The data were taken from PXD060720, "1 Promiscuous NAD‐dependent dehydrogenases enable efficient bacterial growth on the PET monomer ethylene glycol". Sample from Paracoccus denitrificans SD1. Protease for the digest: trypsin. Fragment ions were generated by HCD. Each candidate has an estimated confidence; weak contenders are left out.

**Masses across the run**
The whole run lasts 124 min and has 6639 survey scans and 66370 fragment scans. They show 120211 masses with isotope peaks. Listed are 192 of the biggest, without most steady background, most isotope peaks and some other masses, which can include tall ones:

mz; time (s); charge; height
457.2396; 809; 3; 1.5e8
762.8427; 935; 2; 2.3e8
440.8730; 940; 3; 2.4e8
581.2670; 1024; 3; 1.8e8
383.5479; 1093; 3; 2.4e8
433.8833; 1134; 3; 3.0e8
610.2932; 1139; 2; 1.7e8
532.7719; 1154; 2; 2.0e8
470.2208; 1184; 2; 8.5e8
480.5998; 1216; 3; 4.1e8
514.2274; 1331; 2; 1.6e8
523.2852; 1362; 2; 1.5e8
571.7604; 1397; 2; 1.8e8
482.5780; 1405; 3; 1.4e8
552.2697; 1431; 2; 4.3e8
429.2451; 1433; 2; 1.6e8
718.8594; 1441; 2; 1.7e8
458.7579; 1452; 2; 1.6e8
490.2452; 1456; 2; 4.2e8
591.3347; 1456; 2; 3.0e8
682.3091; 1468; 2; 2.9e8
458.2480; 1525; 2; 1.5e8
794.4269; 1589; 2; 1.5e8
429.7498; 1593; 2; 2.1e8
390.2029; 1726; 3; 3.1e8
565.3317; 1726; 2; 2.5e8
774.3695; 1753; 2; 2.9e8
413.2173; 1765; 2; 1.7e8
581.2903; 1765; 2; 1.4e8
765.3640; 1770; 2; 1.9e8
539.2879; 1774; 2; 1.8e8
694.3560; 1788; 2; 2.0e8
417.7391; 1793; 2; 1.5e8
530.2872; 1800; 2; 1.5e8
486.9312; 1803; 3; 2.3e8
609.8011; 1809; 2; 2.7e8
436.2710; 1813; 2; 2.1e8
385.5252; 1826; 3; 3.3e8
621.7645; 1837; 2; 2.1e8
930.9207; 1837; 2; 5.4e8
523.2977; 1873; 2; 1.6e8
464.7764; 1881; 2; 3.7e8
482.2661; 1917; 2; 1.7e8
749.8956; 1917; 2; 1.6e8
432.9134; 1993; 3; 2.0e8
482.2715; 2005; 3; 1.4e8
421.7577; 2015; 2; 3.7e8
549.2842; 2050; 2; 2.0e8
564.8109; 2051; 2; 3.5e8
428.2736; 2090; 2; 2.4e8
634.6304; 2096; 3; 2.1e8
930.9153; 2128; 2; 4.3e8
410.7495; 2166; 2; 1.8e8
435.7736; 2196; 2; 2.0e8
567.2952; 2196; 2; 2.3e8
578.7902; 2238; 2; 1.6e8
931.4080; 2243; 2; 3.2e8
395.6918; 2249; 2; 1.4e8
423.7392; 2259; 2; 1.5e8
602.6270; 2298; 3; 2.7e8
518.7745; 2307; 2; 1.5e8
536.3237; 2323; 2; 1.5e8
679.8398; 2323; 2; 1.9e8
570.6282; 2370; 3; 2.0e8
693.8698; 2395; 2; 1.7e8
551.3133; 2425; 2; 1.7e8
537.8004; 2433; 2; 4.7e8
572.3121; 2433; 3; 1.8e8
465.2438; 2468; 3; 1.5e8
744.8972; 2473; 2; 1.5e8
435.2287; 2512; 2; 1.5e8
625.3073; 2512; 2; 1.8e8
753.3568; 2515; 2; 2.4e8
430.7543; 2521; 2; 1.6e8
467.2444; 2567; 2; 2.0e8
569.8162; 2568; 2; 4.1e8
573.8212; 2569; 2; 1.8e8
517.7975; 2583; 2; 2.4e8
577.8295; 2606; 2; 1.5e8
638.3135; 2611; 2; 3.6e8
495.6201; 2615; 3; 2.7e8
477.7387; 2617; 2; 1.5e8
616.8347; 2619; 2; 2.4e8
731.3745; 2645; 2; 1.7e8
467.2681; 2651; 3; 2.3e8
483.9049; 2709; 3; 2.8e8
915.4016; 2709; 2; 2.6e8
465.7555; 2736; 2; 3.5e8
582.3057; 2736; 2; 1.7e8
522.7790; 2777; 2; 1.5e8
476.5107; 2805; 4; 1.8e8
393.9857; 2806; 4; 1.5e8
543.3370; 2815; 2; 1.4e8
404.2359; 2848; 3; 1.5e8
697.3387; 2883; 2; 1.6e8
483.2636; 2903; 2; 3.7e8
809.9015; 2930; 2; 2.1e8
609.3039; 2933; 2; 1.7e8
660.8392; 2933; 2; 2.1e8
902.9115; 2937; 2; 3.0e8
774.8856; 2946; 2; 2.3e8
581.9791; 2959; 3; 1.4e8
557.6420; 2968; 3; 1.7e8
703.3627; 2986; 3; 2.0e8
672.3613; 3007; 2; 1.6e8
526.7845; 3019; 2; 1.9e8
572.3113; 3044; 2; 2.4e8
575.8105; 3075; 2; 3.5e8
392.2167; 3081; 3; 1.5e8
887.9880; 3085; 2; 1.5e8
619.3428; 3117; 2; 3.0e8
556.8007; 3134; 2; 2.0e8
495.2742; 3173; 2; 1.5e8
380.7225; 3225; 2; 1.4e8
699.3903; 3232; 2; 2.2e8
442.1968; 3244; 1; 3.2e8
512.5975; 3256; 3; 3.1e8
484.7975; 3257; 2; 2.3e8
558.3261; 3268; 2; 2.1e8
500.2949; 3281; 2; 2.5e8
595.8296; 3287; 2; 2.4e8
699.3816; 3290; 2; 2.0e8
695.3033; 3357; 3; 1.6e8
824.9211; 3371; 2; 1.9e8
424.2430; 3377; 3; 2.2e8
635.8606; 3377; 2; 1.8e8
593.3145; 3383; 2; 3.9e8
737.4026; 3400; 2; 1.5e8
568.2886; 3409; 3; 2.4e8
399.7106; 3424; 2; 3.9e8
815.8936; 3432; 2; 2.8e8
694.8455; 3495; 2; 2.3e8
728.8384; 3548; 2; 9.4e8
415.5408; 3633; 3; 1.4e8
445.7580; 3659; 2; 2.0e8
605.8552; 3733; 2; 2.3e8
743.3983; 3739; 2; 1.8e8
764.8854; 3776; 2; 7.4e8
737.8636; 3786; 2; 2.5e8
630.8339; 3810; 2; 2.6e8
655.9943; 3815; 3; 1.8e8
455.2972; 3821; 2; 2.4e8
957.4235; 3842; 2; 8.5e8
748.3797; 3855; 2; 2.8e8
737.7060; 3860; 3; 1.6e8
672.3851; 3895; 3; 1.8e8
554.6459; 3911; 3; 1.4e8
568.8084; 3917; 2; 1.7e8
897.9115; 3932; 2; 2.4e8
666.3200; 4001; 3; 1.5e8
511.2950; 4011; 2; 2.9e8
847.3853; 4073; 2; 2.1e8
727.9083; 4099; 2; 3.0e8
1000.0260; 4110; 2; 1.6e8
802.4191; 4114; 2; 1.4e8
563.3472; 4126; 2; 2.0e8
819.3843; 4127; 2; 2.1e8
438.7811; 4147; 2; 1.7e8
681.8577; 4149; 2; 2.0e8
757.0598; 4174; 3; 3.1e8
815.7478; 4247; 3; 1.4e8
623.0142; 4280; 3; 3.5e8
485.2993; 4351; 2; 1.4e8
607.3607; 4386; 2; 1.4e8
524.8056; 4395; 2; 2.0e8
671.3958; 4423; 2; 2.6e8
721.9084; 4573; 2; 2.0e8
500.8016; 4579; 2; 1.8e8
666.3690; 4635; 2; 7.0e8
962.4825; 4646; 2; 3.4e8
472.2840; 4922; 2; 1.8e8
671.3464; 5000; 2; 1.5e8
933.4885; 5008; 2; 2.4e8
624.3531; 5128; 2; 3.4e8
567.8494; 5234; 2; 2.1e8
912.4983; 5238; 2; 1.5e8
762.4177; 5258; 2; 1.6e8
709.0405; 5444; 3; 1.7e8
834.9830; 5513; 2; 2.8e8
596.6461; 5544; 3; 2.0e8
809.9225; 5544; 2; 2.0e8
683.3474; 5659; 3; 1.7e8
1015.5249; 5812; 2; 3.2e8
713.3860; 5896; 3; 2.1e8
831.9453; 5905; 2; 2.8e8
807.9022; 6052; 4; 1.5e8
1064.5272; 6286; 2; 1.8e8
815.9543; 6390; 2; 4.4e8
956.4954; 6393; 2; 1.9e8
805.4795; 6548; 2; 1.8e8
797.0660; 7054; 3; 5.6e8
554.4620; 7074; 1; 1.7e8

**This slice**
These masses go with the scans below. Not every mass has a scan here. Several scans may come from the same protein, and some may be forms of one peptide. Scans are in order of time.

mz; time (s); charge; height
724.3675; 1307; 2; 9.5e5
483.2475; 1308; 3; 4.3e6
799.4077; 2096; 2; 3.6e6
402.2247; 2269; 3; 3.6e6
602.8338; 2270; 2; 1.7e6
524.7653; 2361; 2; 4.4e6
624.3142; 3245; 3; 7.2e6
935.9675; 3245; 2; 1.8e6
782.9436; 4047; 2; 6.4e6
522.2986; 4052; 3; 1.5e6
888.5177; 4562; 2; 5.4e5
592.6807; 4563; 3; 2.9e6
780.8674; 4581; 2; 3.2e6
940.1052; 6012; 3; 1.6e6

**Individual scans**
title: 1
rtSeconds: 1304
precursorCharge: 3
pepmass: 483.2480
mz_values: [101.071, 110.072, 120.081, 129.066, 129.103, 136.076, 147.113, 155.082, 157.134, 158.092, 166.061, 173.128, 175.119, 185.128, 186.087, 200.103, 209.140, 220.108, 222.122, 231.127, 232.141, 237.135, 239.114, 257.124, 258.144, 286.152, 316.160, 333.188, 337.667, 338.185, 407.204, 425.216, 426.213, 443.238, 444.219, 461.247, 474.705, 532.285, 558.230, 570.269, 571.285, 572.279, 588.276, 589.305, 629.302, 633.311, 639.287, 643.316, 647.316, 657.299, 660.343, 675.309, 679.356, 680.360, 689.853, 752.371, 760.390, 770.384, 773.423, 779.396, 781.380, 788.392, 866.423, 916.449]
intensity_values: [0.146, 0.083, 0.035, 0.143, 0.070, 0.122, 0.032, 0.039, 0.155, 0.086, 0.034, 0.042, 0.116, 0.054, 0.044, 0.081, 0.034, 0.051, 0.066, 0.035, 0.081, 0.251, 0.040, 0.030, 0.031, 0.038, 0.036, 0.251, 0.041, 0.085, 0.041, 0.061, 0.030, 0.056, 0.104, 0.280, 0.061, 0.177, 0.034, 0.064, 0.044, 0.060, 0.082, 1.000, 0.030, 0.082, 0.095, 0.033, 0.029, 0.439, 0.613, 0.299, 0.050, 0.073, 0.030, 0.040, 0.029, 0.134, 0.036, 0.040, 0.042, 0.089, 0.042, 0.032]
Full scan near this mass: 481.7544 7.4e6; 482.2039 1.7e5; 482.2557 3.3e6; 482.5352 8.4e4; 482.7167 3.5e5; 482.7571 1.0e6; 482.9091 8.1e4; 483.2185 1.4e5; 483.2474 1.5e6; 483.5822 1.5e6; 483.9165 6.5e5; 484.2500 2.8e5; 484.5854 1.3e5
Rank 1: VHTSYSIAGAQTGR (99%)
Identified fragments: 101.071 -> imm Q | 110.072 -> imm H | 129.066 -> int AG | 136.076 -> imm Y | 157.134 -> int IA-CO | 158.092 -> y1-NH3+ | 175.119 -> y1+ | 185.128 -> int IA | 200.103 -> int AQ | 209.140 -> a2+ | 222.122 -> y4-H2O++ | 231.127 -> y4++ | 232.141 -> y2+ | 237.135 -> b2+ | 239.114 -> int HT | 257.124 -> int GAQ | 286.152 -> y6-H2O++ | 316.160 -> y3-NH3+ | 333.188 -> y3+ | 338.185 -> b3+ | 407.204 -> b4-H2O+ | 425.216 -> b4+ | 443.238 -> y4-H2O+ | 444.219 -> y4-NH3+ | 461.247 -> y4+ | 532.285 -> y5+ | 570.269 -> b5-H2O+ | 572.279 -> y6-NH3+ | 588.276 -> b5+ | 589.305 -> y6+ | 643.316 -> y7-NH3+ | 647.316 -> a6+ | 657.299 -> b6-H2O+ | 660.343 -> y7+ | 675.309 -> b6+ | 770.384 -> b7-H2O+ | 773.423 -> y8+ | 788.392 -> b7+ | 916.449 -> b9+

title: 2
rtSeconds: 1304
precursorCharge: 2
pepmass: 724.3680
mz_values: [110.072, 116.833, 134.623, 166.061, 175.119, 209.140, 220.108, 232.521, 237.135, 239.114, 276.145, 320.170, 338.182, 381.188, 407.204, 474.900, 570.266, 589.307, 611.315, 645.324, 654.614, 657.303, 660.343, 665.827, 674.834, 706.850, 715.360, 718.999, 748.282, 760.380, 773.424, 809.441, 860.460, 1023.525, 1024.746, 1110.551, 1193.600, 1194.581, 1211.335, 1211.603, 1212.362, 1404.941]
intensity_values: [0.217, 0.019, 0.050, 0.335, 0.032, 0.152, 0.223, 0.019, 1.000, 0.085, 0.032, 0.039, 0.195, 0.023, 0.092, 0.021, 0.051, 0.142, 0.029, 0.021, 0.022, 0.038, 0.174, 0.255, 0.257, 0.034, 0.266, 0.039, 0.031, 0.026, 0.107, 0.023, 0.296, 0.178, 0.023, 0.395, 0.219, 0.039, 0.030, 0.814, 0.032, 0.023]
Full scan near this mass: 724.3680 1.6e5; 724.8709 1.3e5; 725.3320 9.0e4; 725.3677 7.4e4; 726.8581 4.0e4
The same neutral mass as scan 1, in a different charge state and at about the same time. Recurring here: scan 1's b2+, b3+, y1+, y6+, y7+ and y8+.
Rank 1: VHTSYSIAGAQTGR (99%)
Identified fragments: 110.072 -> imm H | 175.119 -> y1+ | 209.140 -> a2+ | 237.135 -> b2+ | 239.114 -> int HT | 320.170 -> b3-H2O+ | 338.182 -> b3+ | 407.204 -> b4-H2O+ | 570.266 -> b5-H2O+ | 589.307 -> y6+ | 657.303 -> b6-H2O+ | 660.343 -> y7+ | 665.827 -> y13-H2O++ | 674.834 -> y13++ | 715.360 -> p-H2O++ | 773.424 -> y8+ | 860.460 -> y9+ | 1023.525 -> y10+ | 1110.551 -> y11+ | 1193.600 -> y12-H2O+ | 1194.581 -> y12-NH3+ | 1211.603 -> y12+

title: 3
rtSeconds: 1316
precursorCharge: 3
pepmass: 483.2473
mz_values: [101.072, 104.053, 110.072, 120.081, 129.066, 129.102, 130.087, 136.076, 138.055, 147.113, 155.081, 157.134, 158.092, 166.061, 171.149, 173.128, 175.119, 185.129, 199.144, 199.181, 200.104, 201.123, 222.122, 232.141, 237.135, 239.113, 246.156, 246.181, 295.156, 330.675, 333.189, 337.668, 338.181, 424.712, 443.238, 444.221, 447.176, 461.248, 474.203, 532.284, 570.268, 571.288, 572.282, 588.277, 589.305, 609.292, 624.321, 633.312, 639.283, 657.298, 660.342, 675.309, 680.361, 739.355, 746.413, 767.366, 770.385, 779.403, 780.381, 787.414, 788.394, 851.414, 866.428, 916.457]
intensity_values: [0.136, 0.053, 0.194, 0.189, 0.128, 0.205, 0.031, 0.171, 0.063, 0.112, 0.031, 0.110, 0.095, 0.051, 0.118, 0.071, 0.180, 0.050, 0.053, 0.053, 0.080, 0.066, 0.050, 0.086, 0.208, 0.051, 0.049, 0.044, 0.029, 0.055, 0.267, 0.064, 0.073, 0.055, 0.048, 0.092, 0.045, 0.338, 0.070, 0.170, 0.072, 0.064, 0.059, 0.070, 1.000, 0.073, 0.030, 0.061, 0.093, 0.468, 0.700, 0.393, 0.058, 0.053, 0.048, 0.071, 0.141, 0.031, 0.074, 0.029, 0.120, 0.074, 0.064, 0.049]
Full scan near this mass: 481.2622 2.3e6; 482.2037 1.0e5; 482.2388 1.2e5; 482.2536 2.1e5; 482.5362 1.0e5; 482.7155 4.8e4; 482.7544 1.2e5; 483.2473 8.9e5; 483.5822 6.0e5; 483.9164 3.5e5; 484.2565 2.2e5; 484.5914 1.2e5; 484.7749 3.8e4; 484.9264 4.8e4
Same neutral mass as scan 2, at another charge and at about the same time. Shared peaks include scan 2's b2+, b3+, y1+, y6+ and y7+.
Rank 1: VHTSYSIAGAQTGR (99%)
Identified fragments: 101.072 -> imm Q | 110.072 -> imm H | 129.066 -> int AG | 136.076 -> imm Y | 157.134 -> int IA-CO | 158.092 -> y1-NH3+ | 173.128 -> int SI-CO | 175.119 -> y1+ | 185.129 -> int IA | 200.104 -> int AQ | 201.123 -> int SI | 222.122 -> y4-H2O++ | 232.141 -> y2+ | 237.135 -> b2+ | 239.113 -> int HT | 295.156 -> y6++ | 330.675 -> y7++ | 333.189 -> y3+ | 338.181 -> b3+ | 443.238 -> y4-H2O+ | 444.221 -> y4-NH3+ | 461.248 -> y4+ | 532.284 -> y5+ | 570.268 -> b5-H2O+ | 572.282 -> y6-NH3+ | 588.277 -> b5+ | 589.305 -> y6+ | 657.298 -> b6-H2O+ | 660.342 -> y7+ | 675.309 -> b6+ | 770.385 -> b7-H2O+ | 788.394 -> b7+ | 916.457 -> b9+

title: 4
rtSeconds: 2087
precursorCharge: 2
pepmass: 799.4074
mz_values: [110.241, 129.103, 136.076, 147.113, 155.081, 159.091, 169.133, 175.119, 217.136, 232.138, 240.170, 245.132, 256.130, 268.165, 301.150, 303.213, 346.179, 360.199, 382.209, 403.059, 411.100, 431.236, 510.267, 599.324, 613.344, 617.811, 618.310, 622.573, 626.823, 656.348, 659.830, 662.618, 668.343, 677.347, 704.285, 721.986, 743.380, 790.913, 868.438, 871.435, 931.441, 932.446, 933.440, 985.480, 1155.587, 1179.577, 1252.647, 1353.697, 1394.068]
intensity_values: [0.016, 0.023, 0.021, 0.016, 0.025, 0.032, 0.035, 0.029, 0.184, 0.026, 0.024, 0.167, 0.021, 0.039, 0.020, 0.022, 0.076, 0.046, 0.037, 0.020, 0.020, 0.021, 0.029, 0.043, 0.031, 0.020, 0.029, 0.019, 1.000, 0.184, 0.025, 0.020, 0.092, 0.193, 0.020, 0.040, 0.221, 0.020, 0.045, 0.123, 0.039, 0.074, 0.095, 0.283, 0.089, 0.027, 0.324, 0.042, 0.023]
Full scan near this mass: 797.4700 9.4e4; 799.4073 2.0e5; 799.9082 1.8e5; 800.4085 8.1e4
Rank 1: IMTPGINQSGPAAGGAR (99%)
Identified fragments: 155.081 -> int PG | 175.119 -> y1+ | 217.136 -> a2+ | 245.132 -> b2+ | 256.130 -> int TPG | 268.165 -> int PGI | 346.179 -> b3+ | 360.199 -> y4+ | 382.209 -> int PGIN | 431.236 -> y5+ | 510.267 -> int PGINQ | 599.324 -> y7+ | 613.344 -> b6+ | 618.310 -> y14-NH3++ | 626.823 -> y14++ | 656.348 -> y8+ | 668.343 -> y15-H2O++ | 677.347 -> y15++ | 743.380 -> y9+ | 871.435 -> y10+ | 985.480 -> y11+ | 1155.587 -> y13+ | 1252.647 -> y14+ | 1353.697 -> y15+

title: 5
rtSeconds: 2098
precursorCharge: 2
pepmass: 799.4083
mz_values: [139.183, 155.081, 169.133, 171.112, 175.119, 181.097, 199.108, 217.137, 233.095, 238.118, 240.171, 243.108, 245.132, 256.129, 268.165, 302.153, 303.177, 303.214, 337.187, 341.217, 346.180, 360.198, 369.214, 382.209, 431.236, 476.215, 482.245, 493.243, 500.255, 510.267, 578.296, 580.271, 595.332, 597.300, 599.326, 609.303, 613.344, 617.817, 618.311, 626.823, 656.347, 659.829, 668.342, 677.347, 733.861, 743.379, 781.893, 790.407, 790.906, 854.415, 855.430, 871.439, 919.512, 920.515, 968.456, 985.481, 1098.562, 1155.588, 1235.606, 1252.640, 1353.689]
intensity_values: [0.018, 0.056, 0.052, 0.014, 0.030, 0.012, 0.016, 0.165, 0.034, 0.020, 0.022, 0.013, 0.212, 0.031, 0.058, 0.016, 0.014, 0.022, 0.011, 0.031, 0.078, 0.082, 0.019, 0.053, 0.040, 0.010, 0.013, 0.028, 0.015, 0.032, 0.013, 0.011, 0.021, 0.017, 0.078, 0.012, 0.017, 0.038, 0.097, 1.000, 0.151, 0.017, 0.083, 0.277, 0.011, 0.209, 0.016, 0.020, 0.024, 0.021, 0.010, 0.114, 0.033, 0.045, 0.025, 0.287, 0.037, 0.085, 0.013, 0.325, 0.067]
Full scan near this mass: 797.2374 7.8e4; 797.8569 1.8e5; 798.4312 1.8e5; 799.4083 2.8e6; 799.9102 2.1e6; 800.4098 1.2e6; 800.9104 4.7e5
The same precursor as scan 4 and at about the same time. The peaks in common include scan 4's y9+, y10+, y11+, y13+, y14+, y14++, y15+ and y15++.
Rank 1: IMTPGINQSGPAAGGAR (99%)
Identified fragments: 155.081 -> int PG | 171.112 -> int GI | 175.119 -> y1+ | 181.097 -> int TP-H2O | 199.108 -> int TP | 217.137 -> a2+ | 233.095 -> int MT | 238.118 -> int TPG-H2O | 243.108 -> int NQ | 245.132 -> b2+ | 256.129 -> int TPG | 268.165 -> int PGI | 303.177 -> y3+ | 346.180 -> b3+ | 360.198 -> y4+ | 369.214 -> int TPGI | 382.209 -> int PGIN | 431.236 -> y5+ | 482.245 -> b5-H2O+ | 493.243 -> y11++ | 500.255 -> b5+ | 510.267 -> int PGINQ | 578.296 -> y13++ | 595.332 -> b6-H2O+ | 597.300 -> int PGINQS | 599.326 -> y7+ | 617.817 -> y14-H2O++ | 618.311 -> y14-NH3++ | 626.823 -> y14++ | 656.347 -> y8+ | 668.342 -> y15-H2O++ | 677.347 -> y15++ | 733.861 -> y16-H2O++ | 743.379 -> y9+ | 790.407 -> p-H2O++ | 790.906 -> p-H2O++ isotope | 854.415 -> y10-NH3+ | 871.439 -> y10+ | 968.456 -> y11-NH3+ | 985.481 -> y11+ | 1098.562 -> y12+ | 1155.588 -> y13+ | 1235.606 -> y14-NH3+ | 1252.640 -> y14+ | 1353.689 -> y15+

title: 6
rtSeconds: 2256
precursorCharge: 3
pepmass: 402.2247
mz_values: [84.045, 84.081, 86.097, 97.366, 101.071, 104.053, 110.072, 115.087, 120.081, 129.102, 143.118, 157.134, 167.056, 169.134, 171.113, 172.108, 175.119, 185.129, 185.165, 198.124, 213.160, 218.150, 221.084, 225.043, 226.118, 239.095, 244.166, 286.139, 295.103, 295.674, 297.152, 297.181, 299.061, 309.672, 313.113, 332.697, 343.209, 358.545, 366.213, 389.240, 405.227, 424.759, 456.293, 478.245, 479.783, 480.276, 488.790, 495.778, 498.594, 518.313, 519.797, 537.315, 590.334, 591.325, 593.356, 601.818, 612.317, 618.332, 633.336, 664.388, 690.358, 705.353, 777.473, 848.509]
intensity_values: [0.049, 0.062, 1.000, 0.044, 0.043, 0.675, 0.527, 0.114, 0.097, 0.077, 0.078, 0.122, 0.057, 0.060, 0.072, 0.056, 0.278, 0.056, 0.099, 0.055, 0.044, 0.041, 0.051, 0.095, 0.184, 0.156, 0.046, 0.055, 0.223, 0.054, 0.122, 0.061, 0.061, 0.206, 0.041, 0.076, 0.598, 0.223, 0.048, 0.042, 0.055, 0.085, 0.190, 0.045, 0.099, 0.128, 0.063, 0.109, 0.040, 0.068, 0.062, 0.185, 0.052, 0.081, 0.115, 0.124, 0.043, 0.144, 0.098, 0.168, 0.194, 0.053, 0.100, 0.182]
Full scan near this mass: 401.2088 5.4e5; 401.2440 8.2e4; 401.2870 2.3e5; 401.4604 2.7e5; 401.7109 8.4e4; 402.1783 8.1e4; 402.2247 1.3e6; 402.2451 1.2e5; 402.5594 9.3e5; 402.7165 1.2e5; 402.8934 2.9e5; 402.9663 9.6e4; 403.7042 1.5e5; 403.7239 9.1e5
Rank 1: MPQAIAHLPAR (99%)
Identified fragments: 84.045 -> imm Q-NH3 | 86.097 -> imm L/I | 101.071 -> imm Q | 104.053 -> imm M | 110.072 -> imm H | 157.134 -> int AI-CO | 172.108 -> y3++ | 175.119 -> y1+ | 185.129 -> int AI | 198.124 -> int PQ-CO | 226.118 -> int PQ | 297.181 -> y5++ | 332.697 -> y6++ | 343.209 -> y3+ | 358.545 -> y10+++ | 389.240 -> y7++ | 424.759 -> y8++ | 456.293 -> y4+ | 480.276 -> y9-NH3++ | 488.790 -> y9++ | 537.315 -> y10++ | 593.356 -> y5+ | 612.317 -> b6+ | 618.332 -> int PQAIAH | 664.388 -> y6+ | 777.473 -> y7+ | 848.509 -> y8+

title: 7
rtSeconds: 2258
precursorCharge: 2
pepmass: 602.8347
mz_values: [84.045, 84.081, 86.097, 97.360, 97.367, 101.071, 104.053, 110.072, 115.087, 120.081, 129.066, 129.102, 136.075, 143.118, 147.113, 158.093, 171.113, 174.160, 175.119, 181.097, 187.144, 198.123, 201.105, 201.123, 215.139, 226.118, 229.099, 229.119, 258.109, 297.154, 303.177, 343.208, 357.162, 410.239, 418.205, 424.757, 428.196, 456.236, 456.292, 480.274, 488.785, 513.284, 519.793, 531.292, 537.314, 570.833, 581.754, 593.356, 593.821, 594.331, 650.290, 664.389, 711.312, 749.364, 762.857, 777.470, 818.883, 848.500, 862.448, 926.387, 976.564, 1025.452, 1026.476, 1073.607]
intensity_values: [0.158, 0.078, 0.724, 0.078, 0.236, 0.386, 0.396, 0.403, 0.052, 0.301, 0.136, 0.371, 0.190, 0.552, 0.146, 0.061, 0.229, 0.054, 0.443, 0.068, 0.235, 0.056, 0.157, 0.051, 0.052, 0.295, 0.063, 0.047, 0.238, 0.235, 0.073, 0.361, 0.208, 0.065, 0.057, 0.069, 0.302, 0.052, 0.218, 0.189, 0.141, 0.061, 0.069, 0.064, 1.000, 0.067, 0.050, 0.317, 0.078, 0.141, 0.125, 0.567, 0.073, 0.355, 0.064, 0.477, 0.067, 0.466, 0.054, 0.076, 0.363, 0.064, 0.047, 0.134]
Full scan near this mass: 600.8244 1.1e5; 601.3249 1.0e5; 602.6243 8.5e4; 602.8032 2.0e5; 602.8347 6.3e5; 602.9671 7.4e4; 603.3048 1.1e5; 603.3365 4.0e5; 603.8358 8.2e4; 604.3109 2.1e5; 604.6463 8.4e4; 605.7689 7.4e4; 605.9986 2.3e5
Same neutral mass as scan 6, at another charge and at about the same time. Recurring here: that scan's y4+, y5+, y6+, y7+, y8+, y8++, y9++ and y10++.
Rank 1: MPQAIAHLPAR (99%)
Identified fragments: 84.045 -> imm Q-NH3 | 86.097 -> imm L/I | 101.071 -> imm Q | 104.053 -> imm M | 110.072 -> imm H | 158.093 -> y1-NH3+ | 175.119 -> y1+ | 198.123 -> int PQ-CO | 201.105 -> a2+ | 226.118 -> int PQ | 229.099 -> b2+ | 297.154 -> int PQA | 343.208 -> y3+ | 357.162 -> b3+ | 410.239 -> int PQAI | 424.757 -> y8++ | 428.196 -> b4+ | 456.292 -> y4+ | 480.274 -> y9-NH3++ | 488.785 -> y9++ | 537.314 -> y10++ | 593.356 -> y5+ | 593.821 -> p-H2O++ | 664.389 -> y6+ | 749.364 -> b7+ | 777.470 -> y7+ | 848.500 -> y8+ | 862.448 -> b8+ | 976.564 -> y9+ | 1073.607 -> y10+

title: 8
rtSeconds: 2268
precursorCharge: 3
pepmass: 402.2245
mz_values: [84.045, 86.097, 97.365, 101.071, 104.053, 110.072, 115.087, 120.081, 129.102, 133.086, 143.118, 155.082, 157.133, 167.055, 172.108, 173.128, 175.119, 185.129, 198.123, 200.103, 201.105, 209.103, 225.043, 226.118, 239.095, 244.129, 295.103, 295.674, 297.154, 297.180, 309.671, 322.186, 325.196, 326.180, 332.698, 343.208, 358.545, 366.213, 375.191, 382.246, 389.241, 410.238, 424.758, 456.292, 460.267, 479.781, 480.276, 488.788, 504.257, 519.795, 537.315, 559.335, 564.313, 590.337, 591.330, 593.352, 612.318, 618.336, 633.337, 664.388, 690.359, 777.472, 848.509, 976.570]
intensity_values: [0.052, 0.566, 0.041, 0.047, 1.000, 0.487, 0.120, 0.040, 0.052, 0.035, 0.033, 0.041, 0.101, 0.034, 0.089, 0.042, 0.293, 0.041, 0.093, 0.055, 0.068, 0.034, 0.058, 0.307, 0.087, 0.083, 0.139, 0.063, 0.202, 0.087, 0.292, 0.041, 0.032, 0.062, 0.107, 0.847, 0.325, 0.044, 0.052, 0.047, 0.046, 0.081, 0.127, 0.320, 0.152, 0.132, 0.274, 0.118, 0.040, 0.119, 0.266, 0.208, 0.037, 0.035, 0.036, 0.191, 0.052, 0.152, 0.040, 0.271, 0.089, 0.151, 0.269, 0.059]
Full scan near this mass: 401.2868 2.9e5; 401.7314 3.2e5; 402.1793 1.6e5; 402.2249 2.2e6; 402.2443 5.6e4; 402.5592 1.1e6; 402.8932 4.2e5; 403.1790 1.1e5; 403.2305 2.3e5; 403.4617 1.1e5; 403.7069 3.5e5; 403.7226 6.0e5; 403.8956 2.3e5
The same precursor as scan 6 and at about the same time. The peaks in common include scan 6's y6++, y7+, y7++, y8+, y8++, y9++, y10++ and y10+++.
Rank 1: MPQAIAHLPAR (99%)
Identified fragments: 84.045 -> imm Q-NH3 | 86.097 -> imm L/I | 101.071 -> imm Q | 104.053 -> imm M | 110.072 -> imm H | 157.133 -> int AI-CO | 172.108 -> y3++ | 175.119 -> y1+ | 185.129 -> int AI | 198.123 -> int PQ-CO | 200.103 -> int QA | 201.105 -> a2+ | 209.103 -> int AH | 226.118 -> int PQ | 297.154 -> int PQA | 297.180 -> y5++ | 322.186 -> int IAH | 325.196 -> y3-H2O+ | 326.180 -> y3-NH3+ | 332.698 -> y6++ | 343.208 -> y3+ | 358.545 -> y10+++ | 375.191 -> b7++ | 389.241 -> y7++ | 410.238 -> int PQAI | 424.758 -> y8++ | 456.292 -> y4+ | 480.276 -> y9-NH3++ | 488.788 -> y9++ | 537.315 -> y10++ | 593.352 -> y5+ | 612.318 -> b6+ | 618.336 -> int PQAIAH | 664.388 -> y6+ | 777.472 -> y7+ | 848.509 -> y8+ | 976.570 -> y9+

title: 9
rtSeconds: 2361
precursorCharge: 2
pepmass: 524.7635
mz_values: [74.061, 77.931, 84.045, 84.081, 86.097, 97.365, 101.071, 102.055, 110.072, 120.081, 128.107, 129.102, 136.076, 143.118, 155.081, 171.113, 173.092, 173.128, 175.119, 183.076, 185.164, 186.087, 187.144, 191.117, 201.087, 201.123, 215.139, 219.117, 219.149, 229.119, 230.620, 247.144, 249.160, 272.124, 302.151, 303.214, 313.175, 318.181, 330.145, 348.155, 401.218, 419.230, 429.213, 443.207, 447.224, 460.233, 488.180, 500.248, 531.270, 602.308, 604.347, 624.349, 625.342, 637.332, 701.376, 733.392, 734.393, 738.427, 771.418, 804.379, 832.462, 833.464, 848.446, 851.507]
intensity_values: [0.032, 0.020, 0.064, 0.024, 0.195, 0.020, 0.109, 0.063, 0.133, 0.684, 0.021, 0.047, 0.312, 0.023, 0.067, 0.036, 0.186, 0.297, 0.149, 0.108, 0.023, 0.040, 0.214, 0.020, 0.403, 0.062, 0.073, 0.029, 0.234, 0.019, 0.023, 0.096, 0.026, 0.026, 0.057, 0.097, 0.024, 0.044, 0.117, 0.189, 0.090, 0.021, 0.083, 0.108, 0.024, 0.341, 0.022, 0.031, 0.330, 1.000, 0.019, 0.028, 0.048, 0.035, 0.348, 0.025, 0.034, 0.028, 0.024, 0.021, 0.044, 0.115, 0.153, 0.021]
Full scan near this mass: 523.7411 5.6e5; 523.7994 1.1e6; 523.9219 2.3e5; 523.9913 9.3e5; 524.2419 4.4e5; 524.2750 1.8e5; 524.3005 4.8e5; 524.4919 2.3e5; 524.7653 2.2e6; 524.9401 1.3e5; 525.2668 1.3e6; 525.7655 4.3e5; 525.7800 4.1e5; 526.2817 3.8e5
Rank 1: EAFVAAPGMR (99%)
Identified fragments: 84.045 -> imm E-H2O | 102.055 -> a1+ | 120.081 -> imm F | 143.118 -> int VA-CO | 155.081 -> int PG | 171.113 -> int VA | 173.092 -> a2+ | 175.119 -> y1+ | 183.076 -> b2-H2O+ | 201.087 -> b2+ | 219.149 -> int FV-CO | 247.144 -> int FV | 318.181 -> int AFV | 330.145 -> b3-H2O+ | 348.155 -> b3+ | 419.230 -> a4+ | 429.213 -> b4-H2O+ | 443.207 -> y4-NH3+ | 447.224 -> b4+ | 460.233 -> y4+ | 500.248 -> b5-H2O+ | 531.270 -> y5+ | 602.308 -> y6+ | 701.376 -> y7+ | 848.446 -> y8+

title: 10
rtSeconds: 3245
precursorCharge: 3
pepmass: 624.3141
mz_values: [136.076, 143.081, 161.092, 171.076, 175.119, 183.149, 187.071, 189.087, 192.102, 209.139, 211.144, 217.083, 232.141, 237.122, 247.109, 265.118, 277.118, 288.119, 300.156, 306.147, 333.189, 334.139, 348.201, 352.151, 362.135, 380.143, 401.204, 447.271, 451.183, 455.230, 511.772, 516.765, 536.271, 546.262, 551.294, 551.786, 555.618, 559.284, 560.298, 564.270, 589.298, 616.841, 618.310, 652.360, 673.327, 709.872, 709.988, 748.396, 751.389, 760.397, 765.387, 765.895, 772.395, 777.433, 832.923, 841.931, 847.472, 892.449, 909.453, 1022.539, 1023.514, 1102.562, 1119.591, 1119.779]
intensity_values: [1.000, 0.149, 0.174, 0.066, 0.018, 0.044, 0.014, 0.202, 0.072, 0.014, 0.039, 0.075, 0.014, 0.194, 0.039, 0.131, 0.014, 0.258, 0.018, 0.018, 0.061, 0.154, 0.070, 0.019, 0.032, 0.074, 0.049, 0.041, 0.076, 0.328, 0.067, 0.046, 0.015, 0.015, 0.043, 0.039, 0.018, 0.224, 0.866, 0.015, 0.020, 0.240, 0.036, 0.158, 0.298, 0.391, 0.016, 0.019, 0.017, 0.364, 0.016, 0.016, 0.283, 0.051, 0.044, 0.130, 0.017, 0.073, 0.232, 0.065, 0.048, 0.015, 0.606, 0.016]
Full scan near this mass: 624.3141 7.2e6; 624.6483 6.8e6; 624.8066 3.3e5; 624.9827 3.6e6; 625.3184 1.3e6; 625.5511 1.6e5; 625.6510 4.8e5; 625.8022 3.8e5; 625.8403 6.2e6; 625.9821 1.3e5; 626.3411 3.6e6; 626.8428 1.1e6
Rank 1: STYTDALPLHVNPETGR (99%)
Identified fragments: 136.076 -> imm Y | 161.092 -> a2+ | 171.076 -> b2-H2O+ | 175.119 -> y1+ | 183.149 -> int LP-CO | 187.071 -> int DA | 189.087 -> b2+ | 211.144 -> int LP | 217.083 -> int TD | 232.141 -> y2+ | 237.122 -> int TY-CO | 247.109 -> int TY-H2O | 265.118 -> int TY | 288.119 -> int TDA | 300.156 -> int DAL | 333.189 -> y3+ | 334.139 -> b3-H2O+ | 348.201 -> int PLH | 352.151 -> b3+ | 362.135 -> int YTD-H2O | 380.143 -> int YTD | 401.204 -> int TDAL | 447.271 -> int PLHV | 451.183 -> int YTDA | 455.230 -> y8++ | 511.772 -> y9++ | 551.294 -> y10-H2O++ | 551.786 -> y10-NH3++ | 559.284 -> y5+ | 560.298 -> y10++ | 616.841 -> y11++ | 618.310 -> p-H2O+++ | 652.360 -> y12++ | 673.327 -> y6+ | 709.872 -> y13++ | 751.389 -> y14-H2O++ | 760.397 -> y14++ | 772.395 -> y7+ | 832.923 -> y15-H2O++ | 841.931 -> y15++ | 892.449 -> y16++ | 909.453 -> y8+ | 1022.539 -> y9+ | 1102.562 -> y10-NH3+ | 1119.591 -> y10+

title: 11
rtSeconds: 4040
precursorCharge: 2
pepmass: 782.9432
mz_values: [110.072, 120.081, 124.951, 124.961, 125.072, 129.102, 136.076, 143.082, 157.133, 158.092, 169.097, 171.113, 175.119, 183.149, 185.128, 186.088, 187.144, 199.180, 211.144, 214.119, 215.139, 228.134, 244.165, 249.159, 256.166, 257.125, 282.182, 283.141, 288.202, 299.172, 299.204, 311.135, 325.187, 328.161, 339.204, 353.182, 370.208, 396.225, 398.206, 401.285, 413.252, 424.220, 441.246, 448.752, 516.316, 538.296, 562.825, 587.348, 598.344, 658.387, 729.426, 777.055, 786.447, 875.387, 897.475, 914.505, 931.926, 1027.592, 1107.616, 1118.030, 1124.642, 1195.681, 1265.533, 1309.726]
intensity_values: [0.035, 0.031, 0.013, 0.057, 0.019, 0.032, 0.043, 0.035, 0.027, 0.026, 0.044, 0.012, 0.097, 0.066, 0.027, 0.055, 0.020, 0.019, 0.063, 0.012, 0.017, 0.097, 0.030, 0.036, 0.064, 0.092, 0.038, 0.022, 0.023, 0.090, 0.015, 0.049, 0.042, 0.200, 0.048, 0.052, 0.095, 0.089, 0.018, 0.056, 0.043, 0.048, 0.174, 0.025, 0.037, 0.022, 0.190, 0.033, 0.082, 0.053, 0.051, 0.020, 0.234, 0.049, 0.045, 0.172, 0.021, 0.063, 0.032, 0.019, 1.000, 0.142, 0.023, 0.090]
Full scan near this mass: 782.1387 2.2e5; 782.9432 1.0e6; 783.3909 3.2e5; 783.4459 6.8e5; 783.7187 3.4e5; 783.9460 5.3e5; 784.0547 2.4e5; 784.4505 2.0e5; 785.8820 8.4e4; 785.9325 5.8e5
Rank 1: AAINAPIQGAAADIIR (99%)
Identified fragments: 125.072 -> b2-H2O+ | 143.082 -> b2+ | 157.133 -> int AI-CO | 158.092 -> y1-NH3+ | 169.097 -> int AP | 175.119 -> y1+ | 183.149 -> int PI-CO | 185.128 -> int AI | 186.088 -> int NA | 211.144 -> int PI | 214.119 -> int AAA | 228.134 -> int IN | 256.166 -> b3+ | 257.125 -> int QGA | 282.182 -> int API | 283.141 -> int NAP | 288.202 -> y2+ | 299.172 -> int AIN | 328.161 -> int QGAA | 339.204 -> int PIQ | 353.182 -> b4-NH3+ | 370.208 -> b4+ | 396.225 -> int INAP | 401.285 -> y3+ | 413.252 -> a5+ | 424.220 -> b5-NH3+ | 441.246 -> b5+ | 448.752 -> y9-H2O++ | 516.316 -> y4+ | 538.296 -> b6+ | 562.825 -> y11++ | 587.348 -> y5+ | 598.344 -> y12++ | 658.387 -> y6+ | 729.426 -> y7+ | 786.447 -> y8+ | 897.475 -> y9-NH3+ | 914.505 -> y9+ | 1027.592 -> y10+ | 1107.616 -> y11-NH3+ | 1124.642 -> y11+ | 1195.681 -> y12+ | 1309.726 -> y13+

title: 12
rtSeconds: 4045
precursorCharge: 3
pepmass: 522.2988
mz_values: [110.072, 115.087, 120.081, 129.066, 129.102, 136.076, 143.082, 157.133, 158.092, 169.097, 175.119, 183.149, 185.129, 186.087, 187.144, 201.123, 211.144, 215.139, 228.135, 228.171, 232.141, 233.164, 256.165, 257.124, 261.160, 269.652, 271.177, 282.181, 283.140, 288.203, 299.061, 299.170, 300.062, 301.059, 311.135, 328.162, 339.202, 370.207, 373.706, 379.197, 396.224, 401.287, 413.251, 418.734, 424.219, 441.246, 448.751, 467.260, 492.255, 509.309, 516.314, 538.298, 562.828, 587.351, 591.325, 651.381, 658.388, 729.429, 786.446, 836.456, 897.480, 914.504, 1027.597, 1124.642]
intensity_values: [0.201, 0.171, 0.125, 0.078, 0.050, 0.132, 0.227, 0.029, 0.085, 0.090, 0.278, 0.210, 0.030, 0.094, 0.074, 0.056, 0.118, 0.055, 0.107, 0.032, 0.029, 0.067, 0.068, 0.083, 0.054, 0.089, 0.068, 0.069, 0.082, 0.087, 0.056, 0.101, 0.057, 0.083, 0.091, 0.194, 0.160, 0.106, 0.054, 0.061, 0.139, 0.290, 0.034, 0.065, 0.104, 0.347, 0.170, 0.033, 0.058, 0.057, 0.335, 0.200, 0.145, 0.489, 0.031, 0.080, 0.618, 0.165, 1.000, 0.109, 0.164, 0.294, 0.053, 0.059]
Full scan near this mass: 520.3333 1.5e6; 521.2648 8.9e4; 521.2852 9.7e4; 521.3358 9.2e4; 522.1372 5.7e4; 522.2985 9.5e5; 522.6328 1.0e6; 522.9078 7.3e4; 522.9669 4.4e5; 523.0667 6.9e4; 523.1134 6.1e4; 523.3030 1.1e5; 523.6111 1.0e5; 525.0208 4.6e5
The same neutral mass as scan 11, at another charge and at about the same time. Shared peaks include that scan's y5+, y6+, y7+, y8+, y9+, y10+, y11+ and y11++.
Rank 1: AAINAPIQGAAADIIR (99%)
Identified fragments: 115.087 -> a2+ | 129.066 -> int GA | 143.082 -> b2+ | 157.133 -> int AI-CO | 158.092 -> y1-NH3+ | 169.097 -> int AP | 175.119 -> y1+ | 183.149 -> int PI-CO | 185.129 -> int AI | 186.087 -> int NA | 211.144 -> int PI | 228.135 -> int IN | 228.171 -> a3+ | 256.165 -> b3+ | 257.124 -> int QGA | 271.177 -> y2-NH3+ | 282.181 -> int API | 283.140 -> int NAP | 288.203 -> y2+ | 299.170 -> int AIN | 328.162 -> int QGAA | 339.202 -> int PIQ | 370.207 -> b4+ | 396.224 -> int INAP | 401.287 -> y3+ | 413.251 -> a5+ | 424.219 -> b5-NH3+ | 441.246 -> b5+ | 448.751 -> y9-H2O++ | 467.260 -> int PIQGA | 516.314 -> y4+ | 538.298 -> b6+ | 562.828 -> y11++ | 587.351 -> y5+ | 651.381 -> b7+ | 658.388 -> y6+ | 729.429 -> y7+ | 786.446 -> y8+ | 836.456 -> b9+ | 897.480 -> y9-NH3+ | 914.504 -> y9+ | 1027.597 -> y10+ | 1124.642 -> y11+

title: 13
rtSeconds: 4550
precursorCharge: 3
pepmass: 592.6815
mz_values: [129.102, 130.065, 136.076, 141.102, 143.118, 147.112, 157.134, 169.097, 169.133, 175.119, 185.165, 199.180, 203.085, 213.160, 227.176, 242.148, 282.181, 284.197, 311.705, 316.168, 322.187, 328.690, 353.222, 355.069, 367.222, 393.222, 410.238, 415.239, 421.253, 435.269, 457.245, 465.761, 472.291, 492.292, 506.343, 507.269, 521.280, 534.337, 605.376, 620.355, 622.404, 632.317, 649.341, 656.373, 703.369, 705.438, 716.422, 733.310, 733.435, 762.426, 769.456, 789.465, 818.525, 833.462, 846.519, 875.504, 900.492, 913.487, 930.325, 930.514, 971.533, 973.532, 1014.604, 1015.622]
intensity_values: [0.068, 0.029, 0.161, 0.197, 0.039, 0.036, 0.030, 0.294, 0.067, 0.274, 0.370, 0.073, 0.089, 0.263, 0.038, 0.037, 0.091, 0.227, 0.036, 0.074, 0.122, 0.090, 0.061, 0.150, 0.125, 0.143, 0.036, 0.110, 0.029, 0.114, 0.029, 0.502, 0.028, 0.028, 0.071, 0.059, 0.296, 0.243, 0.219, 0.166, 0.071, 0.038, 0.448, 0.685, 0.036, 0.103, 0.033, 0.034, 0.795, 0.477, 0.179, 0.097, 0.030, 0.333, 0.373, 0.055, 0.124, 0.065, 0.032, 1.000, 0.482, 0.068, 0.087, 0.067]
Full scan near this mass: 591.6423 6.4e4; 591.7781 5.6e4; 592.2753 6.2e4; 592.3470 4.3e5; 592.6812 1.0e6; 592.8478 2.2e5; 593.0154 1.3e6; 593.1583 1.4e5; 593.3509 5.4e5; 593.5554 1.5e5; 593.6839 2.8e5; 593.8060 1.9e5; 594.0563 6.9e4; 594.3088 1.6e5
Rank 1: ILAHVAQIPALQQAFR (99%)
Identified fragments: 141.102 -> int PA-CO | 169.097 -> int PA | 175.119 -> y1+ | 199.180 -> a2+ | 227.176 -> b2+ | 242.148 -> int QI | 282.181 -> int IPA | 322.187 -> y2+ | 367.222 -> b7++ | 393.222 -> y3+ | 410.238 -> int AQIP | 421.253 -> int LAHV | 435.269 -> b4+ | 457.245 -> y8-NH3++ | 465.761 -> y8++ | 472.291 -> b9++ | 506.343 -> a5+ | 521.280 -> y4+ | 534.337 -> b5+ | 605.376 -> b6+ | 632.317 -> y5-NH3+ | 649.341 -> y5+ | 705.438 -> a7+ | 733.435 -> b7+ | 762.426 -> y6+ | 818.525 -> a8+ | 833.462 -> y7+ | 846.519 -> b8+ | 913.487 -> y8-NH3+ | 930.514 -> y8+ | 1014.604 -> b10+

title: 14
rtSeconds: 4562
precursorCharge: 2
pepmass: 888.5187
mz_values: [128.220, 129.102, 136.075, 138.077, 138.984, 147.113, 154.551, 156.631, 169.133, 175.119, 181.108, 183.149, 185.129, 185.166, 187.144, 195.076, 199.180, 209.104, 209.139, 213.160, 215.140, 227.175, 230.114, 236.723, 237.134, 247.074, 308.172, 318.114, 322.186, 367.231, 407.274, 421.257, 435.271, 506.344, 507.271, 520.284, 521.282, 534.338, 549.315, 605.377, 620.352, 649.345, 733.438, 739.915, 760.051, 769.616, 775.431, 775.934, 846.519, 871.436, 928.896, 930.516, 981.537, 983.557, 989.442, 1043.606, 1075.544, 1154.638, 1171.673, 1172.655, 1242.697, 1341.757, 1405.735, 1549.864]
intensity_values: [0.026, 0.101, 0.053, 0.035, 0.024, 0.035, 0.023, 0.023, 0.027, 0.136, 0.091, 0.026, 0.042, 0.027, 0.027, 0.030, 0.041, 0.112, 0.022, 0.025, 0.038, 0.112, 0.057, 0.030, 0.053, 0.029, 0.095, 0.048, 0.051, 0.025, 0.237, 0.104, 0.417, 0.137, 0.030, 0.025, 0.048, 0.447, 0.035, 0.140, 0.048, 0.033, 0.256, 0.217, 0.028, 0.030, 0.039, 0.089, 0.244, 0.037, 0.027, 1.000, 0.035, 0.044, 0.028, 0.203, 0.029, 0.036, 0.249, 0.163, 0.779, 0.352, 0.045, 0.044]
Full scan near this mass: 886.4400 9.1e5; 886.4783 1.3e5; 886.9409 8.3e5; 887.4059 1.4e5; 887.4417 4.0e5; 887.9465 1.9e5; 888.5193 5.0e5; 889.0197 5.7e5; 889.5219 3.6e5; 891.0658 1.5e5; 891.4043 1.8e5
The same neutral mass as scan 13, in a different charge state and at about the same time. Shared peaks include scan 13's b6+, b7+, b8+, y1+, y2+, y4+, y5+ and y8+.
Rank 1: ILAHVAQIPALQQAFR (99%)
Identified fragments: 175.119 -> y1+ | 181.108 -> int AH-CO | 185.129 -> int LA | 199.180 -> a2+ | 209.104 -> int AH | 209.139 -> int HV-CO | 227.175 -> b2+ | 237.134 -> int HV | 308.172 -> int AHV | 322.186 -> y2+ | 407.274 -> a4+ | 421.257 -> int LAHV | 435.271 -> b4+ | 506.344 -> a5+ | 521.282 -> y4+ | 534.338 -> b5+ | 605.377 -> b6+ | 649.345 -> y5+ | 733.438 -> b7+ | 739.915 -> y13++ | 775.431 -> y14++ | 846.519 -> b8+ | 930.516 -> y8+ | 1043.606 -> y9+ | 1154.638 -> y10-NH3+ | 1171.673 -> y10+ | 1242.697 -> y11+ | 1341.757 -> y12+ | 1549.864 -> y14+

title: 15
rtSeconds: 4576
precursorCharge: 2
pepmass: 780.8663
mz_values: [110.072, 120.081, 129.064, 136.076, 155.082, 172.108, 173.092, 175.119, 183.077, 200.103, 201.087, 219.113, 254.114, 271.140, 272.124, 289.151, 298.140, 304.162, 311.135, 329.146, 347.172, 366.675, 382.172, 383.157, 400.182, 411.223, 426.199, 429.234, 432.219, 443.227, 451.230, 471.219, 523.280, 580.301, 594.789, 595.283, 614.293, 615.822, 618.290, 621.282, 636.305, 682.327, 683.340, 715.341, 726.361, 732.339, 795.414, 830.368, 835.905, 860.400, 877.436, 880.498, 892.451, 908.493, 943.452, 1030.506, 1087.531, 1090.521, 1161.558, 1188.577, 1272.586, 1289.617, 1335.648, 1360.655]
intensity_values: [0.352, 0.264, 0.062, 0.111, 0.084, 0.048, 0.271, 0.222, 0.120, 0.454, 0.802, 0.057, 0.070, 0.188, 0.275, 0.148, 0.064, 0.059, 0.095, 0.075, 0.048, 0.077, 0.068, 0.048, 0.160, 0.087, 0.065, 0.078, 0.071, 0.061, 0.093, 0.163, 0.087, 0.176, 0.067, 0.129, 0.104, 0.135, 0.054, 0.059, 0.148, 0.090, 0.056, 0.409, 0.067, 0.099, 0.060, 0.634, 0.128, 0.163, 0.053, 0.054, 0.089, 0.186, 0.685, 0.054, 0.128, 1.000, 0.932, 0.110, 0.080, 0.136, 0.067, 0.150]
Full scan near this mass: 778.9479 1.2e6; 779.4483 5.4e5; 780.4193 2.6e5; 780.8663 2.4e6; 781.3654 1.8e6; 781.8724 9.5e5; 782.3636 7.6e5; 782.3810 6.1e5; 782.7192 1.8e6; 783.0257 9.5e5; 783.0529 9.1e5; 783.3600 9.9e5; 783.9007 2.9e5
Rank 1: AEAQAFIDTYFER (99%)
Identified fragments: 120.081 -> imm F | 136.076 -> imm Y | 172.108 -> int AQ-CO | 173.092 -> a2+ | 175.119 -> y1+ | 183.077 -> b2-H2O+ | 200.103 -> int AQ | 201.087 -> b2+ | 219.113 -> int AF | 254.114 -> b3-H2O+ | 271.140 -> int AQA | 272.124 -> b3+ | 304.162 -> y2+ | 311.135 -> int EAQ-H2O | 329.146 -> int EAQ | 347.172 -> int QAF | 382.172 -> b4-H2O+ | 383.157 -> b4-NH3+ | 400.182 -> b4+ | 443.227 -> a5+ | 451.230 -> y3+ | 471.219 -> b5+ | 614.293 -> y4+ | 618.290 -> b6+ | 636.305 -> y10-H2O++ | 715.341 -> y5+ | 830.368 -> y6+ | 943.452 -> y7+ | 1090.521 -> y8+ | 1161.558 -> y9+ | 1272.586 -> y10-NH3+ | 1289.617 -> y10+ | 1360.655 -> y11+

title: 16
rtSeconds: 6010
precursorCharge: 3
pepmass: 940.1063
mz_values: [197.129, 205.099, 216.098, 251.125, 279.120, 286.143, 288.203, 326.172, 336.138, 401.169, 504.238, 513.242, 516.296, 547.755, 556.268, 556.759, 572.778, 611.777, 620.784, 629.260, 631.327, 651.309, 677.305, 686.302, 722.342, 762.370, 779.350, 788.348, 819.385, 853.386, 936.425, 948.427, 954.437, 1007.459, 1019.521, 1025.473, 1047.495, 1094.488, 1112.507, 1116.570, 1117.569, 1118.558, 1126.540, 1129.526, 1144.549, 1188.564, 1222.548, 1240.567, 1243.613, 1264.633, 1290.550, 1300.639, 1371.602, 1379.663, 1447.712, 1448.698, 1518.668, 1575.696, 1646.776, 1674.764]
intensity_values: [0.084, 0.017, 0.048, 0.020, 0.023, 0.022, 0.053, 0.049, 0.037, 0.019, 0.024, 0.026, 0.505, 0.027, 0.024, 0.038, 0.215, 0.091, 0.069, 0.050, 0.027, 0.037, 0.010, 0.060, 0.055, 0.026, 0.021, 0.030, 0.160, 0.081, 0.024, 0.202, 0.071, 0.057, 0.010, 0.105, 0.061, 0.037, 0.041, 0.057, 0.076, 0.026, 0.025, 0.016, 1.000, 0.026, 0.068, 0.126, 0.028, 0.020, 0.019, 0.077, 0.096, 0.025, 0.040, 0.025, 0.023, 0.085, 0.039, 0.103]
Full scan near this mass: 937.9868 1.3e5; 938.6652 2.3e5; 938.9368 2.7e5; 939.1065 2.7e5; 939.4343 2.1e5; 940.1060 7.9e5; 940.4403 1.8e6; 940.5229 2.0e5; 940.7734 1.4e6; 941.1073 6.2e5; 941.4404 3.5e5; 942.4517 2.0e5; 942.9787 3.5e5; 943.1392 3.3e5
Rank 1: DGIDIHAMTASQMFGVPVEGMDPMIR (99%)
Identified fragments: 197.129 -> int VP | 205.099 -> int FG | 216.098 -> int SQ | 286.143 -> b3+ | 288.203 -> y2+ | 326.172 -> int PVE | 336.138 -> int MFG | 401.169 -> b4+ | 504.238 -> b10-H2O++ | 513.242 -> b10++ | 516.296 -> y4+ | 547.755 -> b11-H2O++ | 556.759 -> b11++ | 572.778 -> y10++ | 611.777 -> b12-H2O++ | 620.784 -> b12++ | 629.260 -> int PVEGMD | 631.327 -> y5+ | 651.309 -> b6+ | 677.305 -> b13-H2O++ | 686.302 -> b13++ | 722.342 -> b7+ | 762.370 -> y6+ | 779.350 -> b15-H2O++ | 788.348 -> b15++ | 819.385 -> y7+ | 853.386 -> b8+ | 936.425 -> b9-H2O+ | 948.427 -> y8+ | 954.437 -> b9+ | 1007.459 -> b10-H2O+ | 1025.473 -> b10+ | 1047.495 -> y9+ | 1094.488 -> b21++ | 1112.507 -> b11+ | 1126.540 -> y10-H2O+ | 1144.549 -> y10+ | 1222.548 -> b12-H2O+ | 1240.567 -> b12+ | 1243.613 -> y11+ | 1300.639 -> y12+ | 1371.602 -> b13+ | 1447.712 -> y13+ | 1518.668 -> b14+ | 1575.696 -> b15+ | 1646.776 -> a16+ | 1674.764 -> b16+

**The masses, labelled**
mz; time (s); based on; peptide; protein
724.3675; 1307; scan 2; VHTSYSIAGAQTGR; polA
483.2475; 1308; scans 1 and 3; VHTSYSIAGAQTGR; polA
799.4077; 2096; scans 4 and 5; IMTPGINQSGPAAGGAR; polA
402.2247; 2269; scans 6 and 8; MPQAIAHLPAR; polA
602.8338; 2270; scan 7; MPQAIAHLPAR; polA
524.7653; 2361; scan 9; EAFVAAPGMR; polA
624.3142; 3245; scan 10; STYTDALPLHVNPETGR; polA
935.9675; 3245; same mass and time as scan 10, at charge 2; STYTDALPLHVNPETGR; polA
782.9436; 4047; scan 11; AAINAPIQGAAADIIR; polA
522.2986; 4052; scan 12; AAINAPIQGAAADIIR; polA
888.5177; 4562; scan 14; ILAHVAQIPALQQAFR; polA
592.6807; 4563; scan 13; ILAHVAQIPALQQAFR; polA
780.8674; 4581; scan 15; AEAQAFIDTYFER; polA
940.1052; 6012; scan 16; DGIDIHAMTASQMFGVPVEGMDPMIR; polA

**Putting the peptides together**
- Scans 1, 2, 3, 4, 5, 6, 7, 8, 9, 10, 11, 12, 13, 14, 15 and 16: 9 peptides of DNA polymerase I (polA, A1B356). These scans cover residues 649-679, 702-711, 724-765, 793-805, 834-850, 852-867 and 873-883 of its 940 residues.